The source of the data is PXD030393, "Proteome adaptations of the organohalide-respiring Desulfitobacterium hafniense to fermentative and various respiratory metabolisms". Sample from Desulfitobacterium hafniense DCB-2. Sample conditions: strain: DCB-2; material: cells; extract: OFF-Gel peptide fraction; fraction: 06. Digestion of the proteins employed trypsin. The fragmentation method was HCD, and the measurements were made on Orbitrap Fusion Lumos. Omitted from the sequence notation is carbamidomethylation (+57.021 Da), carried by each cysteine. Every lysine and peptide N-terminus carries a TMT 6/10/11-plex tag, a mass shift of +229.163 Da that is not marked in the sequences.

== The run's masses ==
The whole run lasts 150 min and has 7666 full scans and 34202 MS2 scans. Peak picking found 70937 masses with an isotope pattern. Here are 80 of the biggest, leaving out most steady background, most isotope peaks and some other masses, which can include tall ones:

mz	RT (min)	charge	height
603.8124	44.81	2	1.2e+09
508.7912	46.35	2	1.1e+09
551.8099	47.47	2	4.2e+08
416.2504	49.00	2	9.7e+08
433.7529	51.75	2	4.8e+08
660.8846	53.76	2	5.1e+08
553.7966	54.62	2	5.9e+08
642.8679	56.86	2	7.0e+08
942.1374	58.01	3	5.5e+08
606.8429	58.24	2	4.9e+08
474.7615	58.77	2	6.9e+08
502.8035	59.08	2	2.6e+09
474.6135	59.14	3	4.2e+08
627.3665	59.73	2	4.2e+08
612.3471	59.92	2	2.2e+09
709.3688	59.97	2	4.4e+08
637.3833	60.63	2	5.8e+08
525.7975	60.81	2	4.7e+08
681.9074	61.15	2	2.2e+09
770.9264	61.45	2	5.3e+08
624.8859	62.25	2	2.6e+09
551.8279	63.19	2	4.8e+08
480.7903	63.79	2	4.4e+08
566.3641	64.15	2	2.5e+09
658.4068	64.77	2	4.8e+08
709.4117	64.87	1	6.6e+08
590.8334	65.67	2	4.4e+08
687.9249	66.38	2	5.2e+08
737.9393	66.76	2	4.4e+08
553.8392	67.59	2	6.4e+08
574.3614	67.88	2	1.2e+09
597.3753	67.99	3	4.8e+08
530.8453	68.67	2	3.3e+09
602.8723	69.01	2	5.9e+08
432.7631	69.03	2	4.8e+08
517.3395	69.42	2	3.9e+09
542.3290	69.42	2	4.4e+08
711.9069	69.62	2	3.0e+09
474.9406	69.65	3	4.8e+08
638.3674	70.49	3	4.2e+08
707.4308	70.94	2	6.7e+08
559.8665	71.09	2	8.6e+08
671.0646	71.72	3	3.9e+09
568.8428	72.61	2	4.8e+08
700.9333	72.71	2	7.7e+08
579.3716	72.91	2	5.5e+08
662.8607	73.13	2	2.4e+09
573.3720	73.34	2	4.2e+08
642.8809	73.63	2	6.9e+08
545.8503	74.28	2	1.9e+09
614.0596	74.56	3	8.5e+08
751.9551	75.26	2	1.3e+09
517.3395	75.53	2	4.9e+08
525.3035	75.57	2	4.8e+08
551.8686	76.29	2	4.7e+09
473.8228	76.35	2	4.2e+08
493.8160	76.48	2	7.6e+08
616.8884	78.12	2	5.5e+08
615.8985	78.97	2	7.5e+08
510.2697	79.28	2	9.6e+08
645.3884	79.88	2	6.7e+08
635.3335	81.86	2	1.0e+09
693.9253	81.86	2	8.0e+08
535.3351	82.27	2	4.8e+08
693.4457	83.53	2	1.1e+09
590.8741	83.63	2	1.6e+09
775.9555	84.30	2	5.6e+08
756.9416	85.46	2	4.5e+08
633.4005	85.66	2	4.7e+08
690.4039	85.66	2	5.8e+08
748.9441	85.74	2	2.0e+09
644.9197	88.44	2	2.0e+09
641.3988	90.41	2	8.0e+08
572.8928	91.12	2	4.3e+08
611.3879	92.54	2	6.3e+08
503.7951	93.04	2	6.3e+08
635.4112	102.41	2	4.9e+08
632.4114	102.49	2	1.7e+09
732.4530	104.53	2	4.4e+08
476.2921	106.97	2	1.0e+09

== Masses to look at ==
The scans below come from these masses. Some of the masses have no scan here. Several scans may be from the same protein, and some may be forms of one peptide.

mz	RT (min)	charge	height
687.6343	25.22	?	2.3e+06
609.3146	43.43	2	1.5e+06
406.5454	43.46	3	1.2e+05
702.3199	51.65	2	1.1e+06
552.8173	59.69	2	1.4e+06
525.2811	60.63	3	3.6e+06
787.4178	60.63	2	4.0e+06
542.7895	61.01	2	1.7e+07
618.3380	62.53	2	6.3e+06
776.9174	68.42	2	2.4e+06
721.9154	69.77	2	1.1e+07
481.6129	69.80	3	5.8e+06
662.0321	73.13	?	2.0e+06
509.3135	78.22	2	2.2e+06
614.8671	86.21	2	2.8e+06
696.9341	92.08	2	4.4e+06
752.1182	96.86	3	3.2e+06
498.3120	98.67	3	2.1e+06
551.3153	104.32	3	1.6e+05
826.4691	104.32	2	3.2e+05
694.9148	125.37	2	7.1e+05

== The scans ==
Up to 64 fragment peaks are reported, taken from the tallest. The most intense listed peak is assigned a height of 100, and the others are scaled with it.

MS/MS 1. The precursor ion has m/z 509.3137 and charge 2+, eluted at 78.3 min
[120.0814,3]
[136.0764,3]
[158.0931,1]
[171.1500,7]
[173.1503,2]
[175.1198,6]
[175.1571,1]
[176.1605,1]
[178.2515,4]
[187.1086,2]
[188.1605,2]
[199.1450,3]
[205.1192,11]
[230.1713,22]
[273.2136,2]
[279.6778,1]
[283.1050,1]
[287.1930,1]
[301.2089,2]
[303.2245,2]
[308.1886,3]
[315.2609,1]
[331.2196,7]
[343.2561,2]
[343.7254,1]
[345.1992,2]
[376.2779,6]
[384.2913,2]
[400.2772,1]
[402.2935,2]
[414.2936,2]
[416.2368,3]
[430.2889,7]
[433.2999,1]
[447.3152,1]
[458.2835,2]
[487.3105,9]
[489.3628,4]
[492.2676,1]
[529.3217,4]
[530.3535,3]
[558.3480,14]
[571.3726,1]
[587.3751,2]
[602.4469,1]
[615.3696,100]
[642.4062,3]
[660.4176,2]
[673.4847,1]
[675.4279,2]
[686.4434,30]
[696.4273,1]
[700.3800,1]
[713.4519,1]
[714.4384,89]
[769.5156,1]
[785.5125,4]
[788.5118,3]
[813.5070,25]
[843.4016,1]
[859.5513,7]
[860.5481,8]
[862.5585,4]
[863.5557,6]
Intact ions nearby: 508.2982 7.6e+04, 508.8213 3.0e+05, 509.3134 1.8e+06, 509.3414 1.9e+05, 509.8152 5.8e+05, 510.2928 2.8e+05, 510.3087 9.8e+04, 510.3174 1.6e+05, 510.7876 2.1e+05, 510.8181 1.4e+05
Best match: TVGAGVVVS
Confidence in the match: high
Other contenders: none
Source protein: Elongation factor Tu (tuf, B8G1W4)
Labelled peaks:
171.1500: internal-VV-CO
187.1086: y2-H2O+
199.1450: internal-VV
205.1192: y2+
230.1713: cleaved tag
303.2245: a1+
331.2196: b1+
402.2935: a2+
430.2889: b2+
487.3105: b3+
530.3535: a4+
558.3480: b4+
587.3751: a5+
615.3696: b5+
686.4434: a6+
696.4273: b6-H2O+
714.4384: b6+
785.5125: a7+
813.5070: b7+

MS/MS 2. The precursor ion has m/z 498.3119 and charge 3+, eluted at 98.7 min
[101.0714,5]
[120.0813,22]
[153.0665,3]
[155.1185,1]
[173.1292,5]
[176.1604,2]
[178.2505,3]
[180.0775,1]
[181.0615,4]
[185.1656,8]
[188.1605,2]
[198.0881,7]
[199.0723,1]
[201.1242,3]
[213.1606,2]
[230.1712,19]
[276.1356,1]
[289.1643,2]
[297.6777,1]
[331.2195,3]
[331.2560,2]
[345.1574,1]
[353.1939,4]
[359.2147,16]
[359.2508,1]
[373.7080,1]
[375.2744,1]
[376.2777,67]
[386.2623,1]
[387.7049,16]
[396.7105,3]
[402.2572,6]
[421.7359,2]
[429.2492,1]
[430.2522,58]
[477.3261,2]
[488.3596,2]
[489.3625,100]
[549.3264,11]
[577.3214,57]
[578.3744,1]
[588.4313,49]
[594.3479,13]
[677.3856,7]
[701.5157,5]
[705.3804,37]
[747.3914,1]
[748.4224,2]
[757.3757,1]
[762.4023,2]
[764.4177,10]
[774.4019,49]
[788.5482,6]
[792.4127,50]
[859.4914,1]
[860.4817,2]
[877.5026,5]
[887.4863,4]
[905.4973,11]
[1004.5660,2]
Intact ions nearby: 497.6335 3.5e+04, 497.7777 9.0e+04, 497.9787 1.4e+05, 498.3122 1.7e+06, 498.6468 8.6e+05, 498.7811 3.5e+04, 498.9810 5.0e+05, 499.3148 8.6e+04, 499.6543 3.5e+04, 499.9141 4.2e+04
Best match: EAFQSLVLK
Confidence in the match: high
Other contenders: none
Source protein: Adenylosuccinate lyase (Dhaf_1473, B8FP00)
Labelled peaks:
101.0714: imm. Q
120.0813: imm. F
173.1292: internal-SL-CO
185.1656: internal-LV-CO
201.1242: internal-SL
213.1606: internal-LV
230.1712: cleaved tag
276.1356: internal-FQ
331.2195: a1+
359.2147: b1+
359.2508: y1-NH3+
376.2777: y1+
386.2623: y5-NH3++
402.2572: a2+
430.2522: b2+
489.3625: y2+
549.3264: a3+
577.3214: b3+
588.4313: y3+
677.3856: a4+
701.5157: y4+
705.3804: b4+
764.4177: a5+
774.4019: b5-H2O+
788.5482: y5+
792.4127: b5+
877.5026: a6+
887.4863: b6-H2O+
905.4973: b6+
1004.5660: b7+

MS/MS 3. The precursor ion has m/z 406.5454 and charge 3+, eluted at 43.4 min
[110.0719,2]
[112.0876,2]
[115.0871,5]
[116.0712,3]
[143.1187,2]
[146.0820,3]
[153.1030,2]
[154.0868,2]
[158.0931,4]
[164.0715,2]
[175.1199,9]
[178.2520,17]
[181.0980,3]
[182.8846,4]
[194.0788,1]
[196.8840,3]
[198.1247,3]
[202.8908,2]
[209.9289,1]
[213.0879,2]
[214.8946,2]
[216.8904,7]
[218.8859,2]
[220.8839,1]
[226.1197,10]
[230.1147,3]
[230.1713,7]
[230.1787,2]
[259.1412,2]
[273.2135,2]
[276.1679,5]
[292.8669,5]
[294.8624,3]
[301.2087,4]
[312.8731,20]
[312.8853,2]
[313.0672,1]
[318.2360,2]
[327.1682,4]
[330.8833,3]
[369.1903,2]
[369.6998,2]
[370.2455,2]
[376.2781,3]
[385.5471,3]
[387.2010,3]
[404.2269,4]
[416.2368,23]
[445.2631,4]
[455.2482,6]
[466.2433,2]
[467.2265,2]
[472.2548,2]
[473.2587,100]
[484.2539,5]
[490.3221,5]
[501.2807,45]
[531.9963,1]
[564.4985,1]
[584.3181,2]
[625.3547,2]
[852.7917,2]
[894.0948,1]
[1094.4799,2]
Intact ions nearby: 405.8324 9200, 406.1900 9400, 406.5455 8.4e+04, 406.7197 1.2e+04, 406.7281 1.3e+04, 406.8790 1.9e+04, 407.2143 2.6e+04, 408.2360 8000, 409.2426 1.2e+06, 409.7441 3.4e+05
Best match: ADGPM(ox)PQTR
Confidence in the match: fairly high
Other contenders: ADGP(ox)MPQTR [very low]
Localization is not certain.
Source protein: Elongation factor Tu (tuf, B8G1W4)
Labelled peaks (best match):
112.0876: imm. R-NH3
158.0931: y1-NH3+
175.1199: y1+
198.1247: internal-PQ-CO
226.1197: internal-PQ
230.1147: internal-QT
230.1713: cleaved tag
259.1412: y2-NH3+
273.2135: a1+
276.1679: y2+
301.2087: b1+
327.1682: internal-PQT
387.2010: y3-NH3+
404.2269: y3+
416.2368: b2+
445.2631: a3+
455.2482: b3-H2O+
473.2587: b3+
484.2539: y4-NH3+
501.2807: y4+
584.3181: y5-CH4SO+

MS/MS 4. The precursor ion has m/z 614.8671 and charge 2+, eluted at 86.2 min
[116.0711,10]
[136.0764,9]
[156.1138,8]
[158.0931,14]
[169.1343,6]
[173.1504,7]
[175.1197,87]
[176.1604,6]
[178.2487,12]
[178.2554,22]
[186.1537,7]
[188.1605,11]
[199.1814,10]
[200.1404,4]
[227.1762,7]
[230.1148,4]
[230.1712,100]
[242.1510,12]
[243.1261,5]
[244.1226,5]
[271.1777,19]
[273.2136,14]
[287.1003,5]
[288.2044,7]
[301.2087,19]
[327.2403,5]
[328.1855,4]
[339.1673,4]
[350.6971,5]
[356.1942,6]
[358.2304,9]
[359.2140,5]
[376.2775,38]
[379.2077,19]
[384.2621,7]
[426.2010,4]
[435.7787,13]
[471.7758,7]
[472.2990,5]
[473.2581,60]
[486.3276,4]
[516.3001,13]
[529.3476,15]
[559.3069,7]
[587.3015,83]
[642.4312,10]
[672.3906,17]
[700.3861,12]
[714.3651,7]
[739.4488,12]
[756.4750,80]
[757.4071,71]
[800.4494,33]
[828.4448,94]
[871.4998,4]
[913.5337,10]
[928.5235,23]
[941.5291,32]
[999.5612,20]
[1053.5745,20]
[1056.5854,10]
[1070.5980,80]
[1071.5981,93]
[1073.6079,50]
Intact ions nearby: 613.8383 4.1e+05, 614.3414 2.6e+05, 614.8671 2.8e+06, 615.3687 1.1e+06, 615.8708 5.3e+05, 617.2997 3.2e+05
Best match: AGDNIGALLR
Confidence in the match: high
Other contenders: none
Source protein: Elongation factor Tu (tuf, B8G1W4)
Labelled peaks:
158.0931: y1-NH3+
175.1197: y1+
199.1814: internal-LL-CO
227.1762: internal-LL
230.1712: cleaved tag
242.1510: internal-IGA
271.1777: y2-NH3+
273.2136: a1+
287.1003: internal-GDN
288.2044: y2+
301.2087: b1+
356.1942: internal-NIGA
358.2304: b2+
384.2621: y3-NH3+
473.2581: b3+
529.3476: y5+
559.3069: a4+
587.3015: b4+
642.4312: y6+
672.3906: a5+
700.3861: b5+
739.4488: y7-NH3+
756.4750: y7+
757.4071: b6+
800.4494: a7+
828.4448: b7+
871.4998: y8+
913.5337: a8+
928.5235: y9+
941.5291: b8+

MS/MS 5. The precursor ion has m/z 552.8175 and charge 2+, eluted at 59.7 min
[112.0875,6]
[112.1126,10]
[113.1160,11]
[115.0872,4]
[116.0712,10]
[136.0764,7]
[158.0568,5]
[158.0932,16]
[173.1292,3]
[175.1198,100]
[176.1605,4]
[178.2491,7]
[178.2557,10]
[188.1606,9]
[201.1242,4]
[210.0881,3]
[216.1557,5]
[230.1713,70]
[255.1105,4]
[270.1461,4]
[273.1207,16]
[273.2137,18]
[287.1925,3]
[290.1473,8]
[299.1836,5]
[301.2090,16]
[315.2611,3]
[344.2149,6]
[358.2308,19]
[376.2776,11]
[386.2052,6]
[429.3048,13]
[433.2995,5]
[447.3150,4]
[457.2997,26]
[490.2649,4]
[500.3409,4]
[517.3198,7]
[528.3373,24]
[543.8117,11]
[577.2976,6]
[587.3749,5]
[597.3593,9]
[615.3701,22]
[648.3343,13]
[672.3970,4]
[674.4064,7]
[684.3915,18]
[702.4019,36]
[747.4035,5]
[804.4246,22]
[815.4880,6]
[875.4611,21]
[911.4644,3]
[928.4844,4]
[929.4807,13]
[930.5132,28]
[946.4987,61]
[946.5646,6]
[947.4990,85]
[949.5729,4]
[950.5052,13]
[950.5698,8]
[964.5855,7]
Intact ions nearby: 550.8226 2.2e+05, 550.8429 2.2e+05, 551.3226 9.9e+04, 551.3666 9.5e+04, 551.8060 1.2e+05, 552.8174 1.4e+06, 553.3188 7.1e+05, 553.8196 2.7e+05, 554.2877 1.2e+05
Best match: AGVASSLDR
Confidence in the match: high
Other contenders: none
Source protein: Adenylosuccinate lyase (Dhaf_1473, B8FP00)
Labelled peaks:
112.0875: imm. R-NH3
158.0932: y1-NH3+
173.1292: internal-SL-CO
175.1198: y1+
201.1242: internal-SL
230.1713: cleaved tag
273.1207: y2-NH3+
273.2137: a1+
290.1473: y2+
301.2090: b1+
358.2308: b2+
386.2052: y3-NH3+
429.3048: a3+
457.2997: b3+
490.2649: y4+
500.3409: a4+
528.3373: b4+
543.8117: p-H2O++
577.2976: y5+
587.3749: a5+
597.3593: b5-H2O+
615.3701: b5+
648.3343: y6+
674.4064: a6+
684.3915: b6-H2O+
702.4019: b6+
747.4035: y7+
804.4246: y8+
815.4880: b7+
930.5132: b8+

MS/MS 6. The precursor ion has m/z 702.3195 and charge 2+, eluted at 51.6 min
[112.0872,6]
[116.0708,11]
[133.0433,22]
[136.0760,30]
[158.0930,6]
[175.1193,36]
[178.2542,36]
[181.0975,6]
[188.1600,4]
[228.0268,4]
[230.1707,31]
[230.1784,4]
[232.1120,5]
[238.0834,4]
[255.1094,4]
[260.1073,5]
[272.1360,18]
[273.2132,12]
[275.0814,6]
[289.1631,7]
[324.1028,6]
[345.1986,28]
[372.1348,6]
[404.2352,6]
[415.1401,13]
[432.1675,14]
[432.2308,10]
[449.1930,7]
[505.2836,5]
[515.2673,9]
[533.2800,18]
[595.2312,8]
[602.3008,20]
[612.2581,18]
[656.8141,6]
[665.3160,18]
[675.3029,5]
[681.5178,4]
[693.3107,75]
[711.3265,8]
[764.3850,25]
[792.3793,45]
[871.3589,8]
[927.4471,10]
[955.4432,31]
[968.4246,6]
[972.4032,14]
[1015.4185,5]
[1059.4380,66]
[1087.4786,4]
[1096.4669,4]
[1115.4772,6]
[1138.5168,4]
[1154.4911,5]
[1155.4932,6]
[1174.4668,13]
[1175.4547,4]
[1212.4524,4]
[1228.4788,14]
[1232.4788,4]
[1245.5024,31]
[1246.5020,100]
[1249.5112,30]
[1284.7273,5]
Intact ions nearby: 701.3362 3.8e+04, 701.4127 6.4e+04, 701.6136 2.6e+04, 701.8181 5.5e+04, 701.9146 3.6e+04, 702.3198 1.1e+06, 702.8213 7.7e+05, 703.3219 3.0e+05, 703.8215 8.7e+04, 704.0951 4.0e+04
Best match: DSTCVYCNR
Confidence in the match: high
Other contenders: none
Source protein: 4Fe-4S ferredoxin, iron-sulphur binding, conserved site (Dhaf_3777, B8FRN3)
Labelled peaks:
112.0872: imm. R-NH3
133.0433: imm. C(cam)
136.0760: imm. Y
158.0930: y1-NH3+
175.1193: y1+
230.1707: cleaved tag
232.1120: internal-CV-CO
260.1073: internal-CV
272.1360: y2-NH3+
275.0814: internal-CN
289.1631: y2+
324.1028: internal-YC
345.1986: b1+
404.2352: a2+
432.1675: y3-NH3+
432.2308: b2+
449.1930: y3+
505.2836: a3+
515.2673: b3-H2O+
533.2800: b3+
595.2312: y4-NH3+
612.2581: y4+
665.3160: a4+
675.3029: b4-H2O+
693.3107: b4+
711.3265: y5+
764.3850: a5+
792.3793: b5+
871.3589: y6+
927.4471: a6+
955.4432: b6+
972.4032: y7+
1059.4380: y8+
1087.4786: a7+
1115.4772: b7+

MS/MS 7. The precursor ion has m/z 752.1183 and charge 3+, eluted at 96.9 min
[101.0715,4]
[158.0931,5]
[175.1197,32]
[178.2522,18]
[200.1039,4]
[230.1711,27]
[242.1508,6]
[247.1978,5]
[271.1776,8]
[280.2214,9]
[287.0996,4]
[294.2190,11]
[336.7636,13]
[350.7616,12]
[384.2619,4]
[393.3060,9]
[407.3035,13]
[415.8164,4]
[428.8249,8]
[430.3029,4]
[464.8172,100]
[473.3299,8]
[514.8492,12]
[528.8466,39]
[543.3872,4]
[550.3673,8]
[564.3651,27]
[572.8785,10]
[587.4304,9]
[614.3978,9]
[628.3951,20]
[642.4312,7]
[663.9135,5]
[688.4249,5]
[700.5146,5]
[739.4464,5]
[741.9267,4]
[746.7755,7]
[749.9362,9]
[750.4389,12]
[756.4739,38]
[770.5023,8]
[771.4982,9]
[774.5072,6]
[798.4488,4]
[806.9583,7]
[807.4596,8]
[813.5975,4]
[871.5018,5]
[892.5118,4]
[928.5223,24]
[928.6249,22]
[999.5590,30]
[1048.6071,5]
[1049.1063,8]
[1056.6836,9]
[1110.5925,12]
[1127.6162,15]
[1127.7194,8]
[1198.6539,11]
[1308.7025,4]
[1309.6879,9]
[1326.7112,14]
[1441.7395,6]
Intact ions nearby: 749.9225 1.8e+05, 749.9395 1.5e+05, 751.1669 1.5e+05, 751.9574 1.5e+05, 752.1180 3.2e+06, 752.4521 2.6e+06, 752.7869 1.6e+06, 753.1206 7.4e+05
Relative to scan 4, this peptide measures about 1025.61 Da heavier. The peaks in common include scan 4's y1+, y6+, y7+, y8+ and y9+.
Best match: KLLDQAQAGDNIGALLR
Confidence in the match: high
Other contenders: none
Source protein: Elongation factor Tu (tuf, B8G1W4)
Labelled peaks:
101.0715: imm. Q
158.0931: y1-NH3+
175.1197: y1+
200.1039: internal-QA
230.1711: cleaved tag
242.1508: internal-IGA
271.1776: y2-NH3+
287.0996: internal-GDN
294.2190: b1++
350.7616: b2++
384.2619: y3-NH3+
407.3035: b3++
464.8172: b4++
528.8466: b5++
564.3651: b6++
587.4304: b1+
628.3951: b7++
642.4312: y6+
663.9135: b8++
700.5146: b2+
739.4464: y7-NH3+
749.9362: b10++
750.4389: b10++ 13C
756.4739: y7+
798.4488: b11-NH3++
806.9583: b11++
807.4596: b11++ 13C
813.5975: b3+
871.5018: y8+
928.5223: y9+
928.6249: b4+
999.5590: y10+
1056.6836: b5+
1110.5925: y11-NH3+
1127.6162: y11+
1127.7194: b6+
1198.6539: y12+
1308.7025: y13-H2O+
1309.6879: y13-NH3+
1326.7112: y13+
1441.7395: y14+

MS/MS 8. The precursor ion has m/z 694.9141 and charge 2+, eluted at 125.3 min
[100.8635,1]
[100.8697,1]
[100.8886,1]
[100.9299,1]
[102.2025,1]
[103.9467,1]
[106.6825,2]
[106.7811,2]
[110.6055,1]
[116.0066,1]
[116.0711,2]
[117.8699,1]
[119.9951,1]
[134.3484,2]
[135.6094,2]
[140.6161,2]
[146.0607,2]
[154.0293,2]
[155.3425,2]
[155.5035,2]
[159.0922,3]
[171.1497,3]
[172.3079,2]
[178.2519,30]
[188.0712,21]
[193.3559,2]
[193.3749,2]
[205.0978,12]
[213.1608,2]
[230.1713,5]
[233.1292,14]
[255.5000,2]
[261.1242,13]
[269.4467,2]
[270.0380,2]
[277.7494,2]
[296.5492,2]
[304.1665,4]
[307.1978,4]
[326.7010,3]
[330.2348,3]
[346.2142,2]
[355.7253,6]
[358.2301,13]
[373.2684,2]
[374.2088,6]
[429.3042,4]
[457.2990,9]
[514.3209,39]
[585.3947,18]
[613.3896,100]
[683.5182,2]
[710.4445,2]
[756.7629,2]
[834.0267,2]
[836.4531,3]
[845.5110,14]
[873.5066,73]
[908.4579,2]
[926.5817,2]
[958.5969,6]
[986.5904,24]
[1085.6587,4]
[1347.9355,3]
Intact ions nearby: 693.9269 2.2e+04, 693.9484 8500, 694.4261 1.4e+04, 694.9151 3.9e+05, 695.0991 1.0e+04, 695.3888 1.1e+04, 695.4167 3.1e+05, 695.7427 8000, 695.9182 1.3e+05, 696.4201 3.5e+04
Best match: QVGVPYIVVW
Confidence in the match: high
Other contenders: none
Source protein: Elongation factor Tu (tuf, B8G1W4)
Labelled peaks:
159.0922: imm. W
205.0978: y1+
213.1608: internal-IV
230.1713: cleaved tag
233.1292: internal-PY-CO
261.1242: internal-PY
304.1665: y2+
330.2348: a1+
358.2301: b1+
374.2088: internal-PYI
429.3042: a2+
457.2990: b2+
514.3209: b3+
585.3947: a4+
613.3896: b4+
710.4445: b5+
845.5110: a6+
873.5066: b6+
958.5969: a7+
986.5904: b7+
1085.6587: b8+

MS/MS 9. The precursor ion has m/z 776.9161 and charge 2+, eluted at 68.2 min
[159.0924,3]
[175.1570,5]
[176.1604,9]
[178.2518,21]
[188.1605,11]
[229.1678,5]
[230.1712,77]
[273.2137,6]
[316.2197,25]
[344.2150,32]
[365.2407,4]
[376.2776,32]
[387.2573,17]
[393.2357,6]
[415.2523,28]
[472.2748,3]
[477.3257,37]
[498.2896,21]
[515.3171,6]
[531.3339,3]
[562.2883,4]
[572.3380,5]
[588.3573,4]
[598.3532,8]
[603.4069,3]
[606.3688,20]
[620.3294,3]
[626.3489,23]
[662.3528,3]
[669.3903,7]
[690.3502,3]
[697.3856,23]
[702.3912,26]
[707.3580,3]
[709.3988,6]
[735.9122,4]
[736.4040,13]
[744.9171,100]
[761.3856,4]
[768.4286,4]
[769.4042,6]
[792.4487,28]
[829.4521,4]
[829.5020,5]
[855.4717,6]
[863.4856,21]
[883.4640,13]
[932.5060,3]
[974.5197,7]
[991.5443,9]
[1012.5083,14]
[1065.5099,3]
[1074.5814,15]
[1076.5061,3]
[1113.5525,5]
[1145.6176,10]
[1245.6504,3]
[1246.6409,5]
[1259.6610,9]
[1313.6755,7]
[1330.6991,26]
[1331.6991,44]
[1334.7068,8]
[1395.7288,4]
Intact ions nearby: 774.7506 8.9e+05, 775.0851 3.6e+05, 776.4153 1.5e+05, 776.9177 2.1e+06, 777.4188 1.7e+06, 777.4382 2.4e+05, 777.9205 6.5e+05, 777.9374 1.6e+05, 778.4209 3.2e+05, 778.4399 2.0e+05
Best match: NAM(ox)QAWETK
Confidence in the match: high
Other contenders: none
Source protein: Adenylosuccinate lyase (Dhaf_1473, B8FP00)
Labelled peaks:
159.0924: imm. W
230.1712: cleaved tag
316.2197: a1+
344.2150: b1+
376.2776: y1+
387.2573: a2+
415.2523: b2+
477.3257: y2+
498.2896: b3-CH4SO+
562.2883: b3+
588.3573: y3-H2O+
606.3688: y3+
626.3489: b4-CH4SO+
662.3528: a4+
690.3502: b4+
697.3856: b5-CH4SO+
744.9171: p-CH4SO++
761.3856: b5+
792.4487: y4+
863.4856: y5+
883.4640: b6-CH4SO+
974.5197: y6-NH3+
991.5443: y6+
1012.5083: b7-CH4SO+
1074.5814: y7-CH4SO+
1076.5061: b7+
1113.5525: b8-CH4SO+
1145.6176: y8-CH4SO+

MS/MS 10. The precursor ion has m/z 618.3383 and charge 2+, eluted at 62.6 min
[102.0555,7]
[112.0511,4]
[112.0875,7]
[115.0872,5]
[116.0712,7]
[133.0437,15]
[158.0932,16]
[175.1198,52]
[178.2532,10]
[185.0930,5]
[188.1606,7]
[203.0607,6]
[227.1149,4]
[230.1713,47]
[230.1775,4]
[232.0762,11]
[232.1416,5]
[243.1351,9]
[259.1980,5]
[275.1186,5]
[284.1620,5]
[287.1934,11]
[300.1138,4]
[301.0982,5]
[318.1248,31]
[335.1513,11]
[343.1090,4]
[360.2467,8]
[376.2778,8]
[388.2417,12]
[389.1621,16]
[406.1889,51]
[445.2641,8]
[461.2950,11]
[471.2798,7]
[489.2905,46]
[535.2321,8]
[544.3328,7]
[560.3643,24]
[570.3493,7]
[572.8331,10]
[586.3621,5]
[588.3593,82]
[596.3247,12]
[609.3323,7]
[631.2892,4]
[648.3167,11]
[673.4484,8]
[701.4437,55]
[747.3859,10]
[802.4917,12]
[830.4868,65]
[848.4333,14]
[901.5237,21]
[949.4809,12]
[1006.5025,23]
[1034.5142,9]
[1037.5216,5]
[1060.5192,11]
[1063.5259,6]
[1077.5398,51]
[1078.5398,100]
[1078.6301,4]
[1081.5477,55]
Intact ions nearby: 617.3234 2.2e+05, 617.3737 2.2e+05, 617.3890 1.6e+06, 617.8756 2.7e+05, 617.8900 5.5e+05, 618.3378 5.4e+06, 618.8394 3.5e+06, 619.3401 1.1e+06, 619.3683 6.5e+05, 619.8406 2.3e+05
Best match: GTTVLEACR
Confidence in the match: high
Other contenders: none
Source protein: 4Fe-4S ferredoxin, iron-sulphur binding, conserved site (Dhaf_3777, B8FRN3)
Labelled peaks:
102.0555: imm. E
112.0875: imm. R-NH3
133.0437: imm. C(cam)
158.0932: y1-NH3+
175.1198: y1+
230.1713: cleaved tag
232.0762: internal-AC
243.1351: internal-LE
259.1980: a1+
287.1934: b1+
318.1248: y2-NH3+
335.1513: y2+
360.2467: a2+
388.2417: b2+
389.1621: y3-NH3+
406.1889: y3+
461.2950: a3+
471.2798: b3-H2O+
489.2905: b3+
535.2321: y4+
560.3643: a4+
570.3493: b4-H2O+
588.3593: b4+
609.3323: p-H2O++
631.2892: y5-NH3+
648.3167: y5+
673.4484: a5+
701.4437: b5+
747.3859: y6+
802.4917: a6+
830.4868: b6+
848.4333: y7+
901.5237: b7+
949.4809: y8+

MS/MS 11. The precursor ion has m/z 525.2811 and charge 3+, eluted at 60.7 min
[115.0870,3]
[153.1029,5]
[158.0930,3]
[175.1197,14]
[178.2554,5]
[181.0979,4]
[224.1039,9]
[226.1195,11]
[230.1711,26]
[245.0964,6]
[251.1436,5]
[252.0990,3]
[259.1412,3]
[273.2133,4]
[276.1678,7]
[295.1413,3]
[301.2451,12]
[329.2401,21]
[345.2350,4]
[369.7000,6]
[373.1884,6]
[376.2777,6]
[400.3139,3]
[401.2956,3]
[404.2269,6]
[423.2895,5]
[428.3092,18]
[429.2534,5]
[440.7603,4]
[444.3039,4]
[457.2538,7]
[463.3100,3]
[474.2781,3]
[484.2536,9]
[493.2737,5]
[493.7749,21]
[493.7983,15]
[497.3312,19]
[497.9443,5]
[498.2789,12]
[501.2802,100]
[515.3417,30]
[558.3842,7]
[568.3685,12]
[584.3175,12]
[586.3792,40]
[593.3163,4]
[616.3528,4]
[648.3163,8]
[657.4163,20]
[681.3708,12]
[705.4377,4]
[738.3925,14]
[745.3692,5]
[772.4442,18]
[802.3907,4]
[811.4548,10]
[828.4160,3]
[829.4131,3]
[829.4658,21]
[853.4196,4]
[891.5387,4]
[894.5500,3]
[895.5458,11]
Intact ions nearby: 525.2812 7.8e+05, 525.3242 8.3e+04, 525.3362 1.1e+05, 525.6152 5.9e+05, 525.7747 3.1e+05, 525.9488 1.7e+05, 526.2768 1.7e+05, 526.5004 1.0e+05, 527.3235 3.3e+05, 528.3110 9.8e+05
Compared with scan 3, this peptide measures about 356.21 Da heavier. The peaks in common include scan 3's y1+, y2+, y3+ and y4+. Moved by the same mass: scan 3's b1+ to 657.4163 (b5+ here), b2+ to 772.4442 (b6+ here), b3+ to 829.4658 (b7+ here).
Best match: VVSAADGPM(ox)PQTR
Confidence in the match: high
Other contenders: none
Source protein: Elongation factor Tu (tuf, B8G1W4)
Labelled peaks:
158.0930: y1-NH3+
175.1197: y1+
226.1195: internal-PQ
230.1711: cleaved tag
245.0964: internal-PM(ox)
251.1436: y4++
259.1412: y2-NH3+
276.1678: y2+
301.2451: a1+
329.2401: b1+
373.1884: y6++
400.3139: a2+
404.2269: y3+
428.3092: b2+
484.2536: y4-NH3+
497.3312: b3-H2O+
501.2802: y4+
515.3417: b3+
558.3842: a4+
568.3685: b4-H2O+
584.3175: y5-CH4SO+
586.3792: b4+
648.3163: y5+
657.4163: b5+
681.3708: y6-CH4SO+
738.3925: y7-CH4SO+
745.3692: y6+
772.4442: b6+
802.3907: y7+
811.4548: b7-H2O+
829.4658: b7+
853.4196: y8-CH4SO+

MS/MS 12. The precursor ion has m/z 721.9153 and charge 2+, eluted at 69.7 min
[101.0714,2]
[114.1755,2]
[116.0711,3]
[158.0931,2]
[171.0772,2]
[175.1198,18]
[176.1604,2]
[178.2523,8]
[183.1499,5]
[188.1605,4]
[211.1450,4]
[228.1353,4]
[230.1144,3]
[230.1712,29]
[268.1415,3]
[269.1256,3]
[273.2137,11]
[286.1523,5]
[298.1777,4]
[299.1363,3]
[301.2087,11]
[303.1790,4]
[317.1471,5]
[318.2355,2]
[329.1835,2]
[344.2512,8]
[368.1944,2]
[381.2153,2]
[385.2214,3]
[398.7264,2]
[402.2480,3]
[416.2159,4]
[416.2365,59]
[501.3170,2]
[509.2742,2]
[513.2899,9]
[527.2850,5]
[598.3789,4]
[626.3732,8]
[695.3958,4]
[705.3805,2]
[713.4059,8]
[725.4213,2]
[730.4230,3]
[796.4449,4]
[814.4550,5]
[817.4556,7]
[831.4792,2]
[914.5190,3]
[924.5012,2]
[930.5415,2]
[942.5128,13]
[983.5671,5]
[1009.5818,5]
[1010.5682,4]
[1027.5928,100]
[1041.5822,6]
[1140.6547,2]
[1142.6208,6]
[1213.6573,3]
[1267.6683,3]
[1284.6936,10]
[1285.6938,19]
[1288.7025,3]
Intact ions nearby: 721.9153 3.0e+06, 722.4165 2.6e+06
Best match: ADPISTQVVQR
Confidence in the match: high
Other contenders: none
Source protein: Adenylosuccinate lyase (Dhaf_1473, B8FP00)
Labelled peaks:
101.0714: imm. Q
158.0931: y1-NH3+
175.1198: y1+
183.1499: internal-PI-CO
211.1450: internal-PI
228.1353: internal-QV
230.1144: internal-TQ
230.1712: cleaved tag
273.2137: a1+
286.1523: y2-NH3+
298.1777: internal-PIS
299.1363: internal-STQ-H2O
301.2087: b1+
303.1790: y2+
317.1471: internal-STQ
329.1835: internal-TQV
385.2214: y3-NH3+
402.2480: y3+
416.2159: internal-STQV
416.2365: b2+
501.3170: y4+
513.2899: b3+
527.2850: internal-PISTQ
598.3789: a4+
626.3732: b4+
695.3958: b5-H2O+
713.4059: b5+
730.4230: y6+
796.4449: b6-H2O+
814.4550: b6+
817.4556: y7+
914.5190: a7+
924.5012: b7-H2O+
930.5415: y8+
942.5128: b7+
1009.5818: y9-H2O+
1010.5682: y9-NH3+
1027.5928: y9+
1041.5822: b8+
1140.6547: b9+
1142.6208: y10+

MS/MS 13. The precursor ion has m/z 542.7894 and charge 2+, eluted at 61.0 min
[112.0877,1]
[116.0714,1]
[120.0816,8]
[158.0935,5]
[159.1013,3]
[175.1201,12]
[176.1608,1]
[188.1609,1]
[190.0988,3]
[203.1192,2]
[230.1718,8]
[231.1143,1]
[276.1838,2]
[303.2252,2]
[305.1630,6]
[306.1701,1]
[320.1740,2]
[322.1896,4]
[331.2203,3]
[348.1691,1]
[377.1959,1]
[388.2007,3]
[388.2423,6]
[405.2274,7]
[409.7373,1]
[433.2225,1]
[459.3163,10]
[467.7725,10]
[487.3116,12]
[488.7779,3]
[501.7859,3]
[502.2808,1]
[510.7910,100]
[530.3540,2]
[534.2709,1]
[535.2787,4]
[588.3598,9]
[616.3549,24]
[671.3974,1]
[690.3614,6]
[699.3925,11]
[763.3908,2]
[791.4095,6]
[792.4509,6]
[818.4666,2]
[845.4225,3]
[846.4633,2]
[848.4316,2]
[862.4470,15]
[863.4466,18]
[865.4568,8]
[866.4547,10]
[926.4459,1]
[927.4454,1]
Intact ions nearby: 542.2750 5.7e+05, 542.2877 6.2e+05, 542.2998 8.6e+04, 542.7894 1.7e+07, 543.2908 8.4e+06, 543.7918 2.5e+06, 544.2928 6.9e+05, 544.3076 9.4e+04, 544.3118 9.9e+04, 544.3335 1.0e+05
Best match: TGVEM(ox)FR
Confidence in the match: high
Other contenders: none
Source protein: Elongation factor Tu (tuf, B8G1W4)
Labelled peaks:
112.0877: imm. R-NH3
120.0816: imm. F
158.0935: y1-NH3+
175.1201: y1+
230.1718: cleaved tag
303.2252: a1+
305.1630: y2-NH3+
322.1896: y2+
331.2203: b1+
388.2423: b2+
405.2274: y3-CH4SO+
459.3163: a3+
487.3116: b3+
510.7910: p-CH4SO++
534.2709: y4-CH4SO+
588.3598: a4+
616.3549: b4+
690.3614: y6-CH4SO+
699.3925: b5-CH4SO+
763.3908: b5+
846.4633: b6-CH4SO+

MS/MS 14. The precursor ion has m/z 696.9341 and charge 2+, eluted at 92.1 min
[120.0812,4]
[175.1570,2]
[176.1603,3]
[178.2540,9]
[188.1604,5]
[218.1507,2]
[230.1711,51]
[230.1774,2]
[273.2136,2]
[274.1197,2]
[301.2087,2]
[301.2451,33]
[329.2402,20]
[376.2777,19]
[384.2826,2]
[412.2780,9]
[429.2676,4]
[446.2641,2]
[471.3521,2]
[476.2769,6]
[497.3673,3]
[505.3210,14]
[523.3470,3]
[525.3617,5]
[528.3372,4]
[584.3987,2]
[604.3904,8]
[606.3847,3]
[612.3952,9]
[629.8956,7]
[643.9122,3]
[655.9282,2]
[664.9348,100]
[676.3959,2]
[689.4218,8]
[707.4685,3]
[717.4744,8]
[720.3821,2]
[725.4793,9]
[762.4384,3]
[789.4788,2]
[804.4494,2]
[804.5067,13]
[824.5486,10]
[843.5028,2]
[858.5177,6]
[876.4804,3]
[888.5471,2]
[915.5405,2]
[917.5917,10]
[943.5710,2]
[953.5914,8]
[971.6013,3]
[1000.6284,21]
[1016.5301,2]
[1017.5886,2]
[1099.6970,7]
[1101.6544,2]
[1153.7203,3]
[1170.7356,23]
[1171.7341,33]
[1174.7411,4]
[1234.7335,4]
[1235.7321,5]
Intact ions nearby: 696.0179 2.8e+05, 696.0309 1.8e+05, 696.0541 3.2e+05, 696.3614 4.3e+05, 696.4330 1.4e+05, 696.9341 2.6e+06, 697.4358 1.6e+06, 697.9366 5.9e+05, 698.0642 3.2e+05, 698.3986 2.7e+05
Best match: VM(ox)LSLVEK
Confidence in the match: high
Other contenders: none
Source protein: Adenylosuccinate lyase (Dhaf_1473, B8FP00)
Labelled peaks:
230.1711: cleaved tag
301.2451: a1+
329.2402: b1+
376.2777: y1+
412.2780: b2-CH4SO+
476.2769: b2+
505.3210: y2+
525.3617: b3-CH4SO+
604.3904: y3+
612.3952: b4-CH4SO+
664.9348: p-CH4SO++
676.3959: b4+
717.4744: y4+
725.4793: b5-CH4SO+
789.4788: b5+
804.5067: y5+
824.5486: b6-CH4SO+
888.5471: b6+
917.5917: y6+
953.5914: b7-CH4SO+
1000.6284: y7-CH4SO+
1017.5886: b7+

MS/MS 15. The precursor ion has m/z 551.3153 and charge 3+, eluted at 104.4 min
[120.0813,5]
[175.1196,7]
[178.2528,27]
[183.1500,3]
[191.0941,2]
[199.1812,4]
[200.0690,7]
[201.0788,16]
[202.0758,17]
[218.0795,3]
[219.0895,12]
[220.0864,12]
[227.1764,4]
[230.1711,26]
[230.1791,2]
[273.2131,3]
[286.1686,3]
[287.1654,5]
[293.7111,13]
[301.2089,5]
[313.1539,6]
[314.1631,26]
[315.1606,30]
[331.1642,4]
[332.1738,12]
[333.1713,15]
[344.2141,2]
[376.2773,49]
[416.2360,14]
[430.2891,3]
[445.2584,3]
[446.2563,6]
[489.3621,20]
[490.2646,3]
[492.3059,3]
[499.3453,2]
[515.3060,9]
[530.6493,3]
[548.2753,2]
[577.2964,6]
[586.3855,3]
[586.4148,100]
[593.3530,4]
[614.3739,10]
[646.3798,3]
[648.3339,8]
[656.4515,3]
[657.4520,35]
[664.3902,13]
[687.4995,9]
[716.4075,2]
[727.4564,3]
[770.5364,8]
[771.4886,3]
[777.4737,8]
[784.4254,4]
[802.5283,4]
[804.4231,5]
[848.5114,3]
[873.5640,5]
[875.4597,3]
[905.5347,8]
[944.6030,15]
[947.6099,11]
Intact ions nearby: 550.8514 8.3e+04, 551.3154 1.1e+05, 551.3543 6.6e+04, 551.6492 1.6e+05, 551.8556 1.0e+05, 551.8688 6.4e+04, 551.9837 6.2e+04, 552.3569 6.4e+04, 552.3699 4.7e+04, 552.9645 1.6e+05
Against scan 5, the neutral mass is about 547.30 Da heavier. Recurring here: that scan's y1+, y4+, y5+, y6+ and y8+. Moved by the same mass: that scan's b1+ to 848.5114 (b6+ here), b2+ to 905.5347 (b7+ here).
Best match: YVTALAGVASSLDR
Confidence in the match: fairly high
Other contenders: none
Source protein: Adenylosuccinate lyase (Dhaf_1473, B8FP00)
Labelled peaks:
175.1196: y1+
230.1711: cleaved tag
490.2646: y4+
492.3059: b2+
577.2964: y5+
593.3530: b3+
646.3798: b4-H2O+
648.3339: y6+
664.3902: b4+
777.4737: b5+
804.4231: y8+
848.5114: b6+
875.4597: y9+
905.5347: b7+

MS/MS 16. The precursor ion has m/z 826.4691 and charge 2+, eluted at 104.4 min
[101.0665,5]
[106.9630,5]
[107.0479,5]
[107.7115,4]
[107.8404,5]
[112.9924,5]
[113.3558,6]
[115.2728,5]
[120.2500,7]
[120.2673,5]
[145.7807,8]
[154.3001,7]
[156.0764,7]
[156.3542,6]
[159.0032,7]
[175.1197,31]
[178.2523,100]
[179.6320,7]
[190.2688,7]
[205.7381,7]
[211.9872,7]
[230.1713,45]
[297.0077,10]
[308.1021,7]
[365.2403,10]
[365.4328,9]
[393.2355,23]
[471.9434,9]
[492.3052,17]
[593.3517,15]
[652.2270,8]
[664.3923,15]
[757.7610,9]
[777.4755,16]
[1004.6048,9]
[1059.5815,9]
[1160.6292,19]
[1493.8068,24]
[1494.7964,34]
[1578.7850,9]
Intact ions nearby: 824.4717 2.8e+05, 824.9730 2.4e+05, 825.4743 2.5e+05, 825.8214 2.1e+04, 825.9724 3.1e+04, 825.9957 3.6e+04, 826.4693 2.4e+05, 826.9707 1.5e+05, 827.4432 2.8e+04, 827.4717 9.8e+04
Same neutral mass as scan 15, at another charge and at about the same time. Recurring here: scan 15's b2+, b3+, b4+, b5+ and y1+.
Best match: YVTALAGVASSLDR
Confidence in the match: high
Other contenders: none
Source protein: Adenylosuccinate lyase (Dhaf_1473, B8FP00)
Labelled peaks:
175.1197: y1+
230.1713: cleaved tag
365.2403: a1+
393.2355: b1+
492.3052: b2+
593.3517: b3+
664.3923: b4+
777.4755: b5+
1004.6048: b8+
1059.5815: y11+
1160.6292: y12+

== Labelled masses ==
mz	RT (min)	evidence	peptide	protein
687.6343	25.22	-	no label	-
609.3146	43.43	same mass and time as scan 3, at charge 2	ADGPM(ox)PQTR (site uncertain)	tuf
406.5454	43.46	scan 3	ADGPM(ox)PQTR (site uncertain)	tuf
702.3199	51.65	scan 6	DSTCVYCNR	4Fe-4S ferredoxin, iron-sulphur binding, conserved site (B8FRN3)
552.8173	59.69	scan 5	AGVASSLDR	Adenylosuccinate lyase (B8FP00)
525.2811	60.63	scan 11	VVSAADGPM(ox)PQTR	tuf
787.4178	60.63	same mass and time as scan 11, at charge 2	VVSAADGPM(ox)PQTR	tuf
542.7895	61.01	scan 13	TGVEM(ox)FR	tuf
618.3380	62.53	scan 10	GTTVLEACR	4Fe-4S ferredoxin, iron-sulphur binding, conserved site (B8FRN3)
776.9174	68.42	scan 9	NAM(ox)QAWETK	Adenylosuccinate lyase (B8FP00)
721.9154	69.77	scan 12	ADPISTQVVQR	Adenylosuccinate lyase (B8FP00)
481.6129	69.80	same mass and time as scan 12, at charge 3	ADPISTQVVQR	Adenylosuccinate lyase (B8FP00)
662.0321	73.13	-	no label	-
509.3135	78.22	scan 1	TVGAGVVVS	tuf
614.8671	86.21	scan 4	AGDNIGALLR	tuf
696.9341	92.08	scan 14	VM(ox)LSLVEK	Adenylosuccinate lyase (B8FP00)
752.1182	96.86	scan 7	KLLDQAQAGDNIGALLR	tuf
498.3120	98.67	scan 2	EAFQSLVLK	Adenylosuccinate lyase (B8FP00)
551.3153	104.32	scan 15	YVTALAGVASSLDR	Adenylosuccinate lyase (B8FP00)
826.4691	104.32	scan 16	YVTALAGVASSLDR	Adenylosuccinate lyase (B8FP00)
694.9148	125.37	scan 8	QVGVPYIVVW	tuf

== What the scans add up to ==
- Scans 1, 3, 4, 7, 8, 11 and 13: 7 peptides of Elongation factor Tu (tuf, B8G1W4). These scans cover residues 105-117, 125-134, 263-286 and 389-397 of its 400 residues.
- Scans 2, 5, 9, 12, 14, 15 and 16: 6 peptides of Adenylosuccinate lyase (Dhaf_1473, B8FP00). These scans cover residues 206-216, 222-235, 357-364 and 378-395 of its 431 residues.
- Scans 6 and 10: 2 peptides of 4Fe-4S ferredoxin, iron-sulphur binding, conserved site (Dhaf_3777, B8FRN3). These scans cover residues 18-26 and 188-196 of its 310 residues.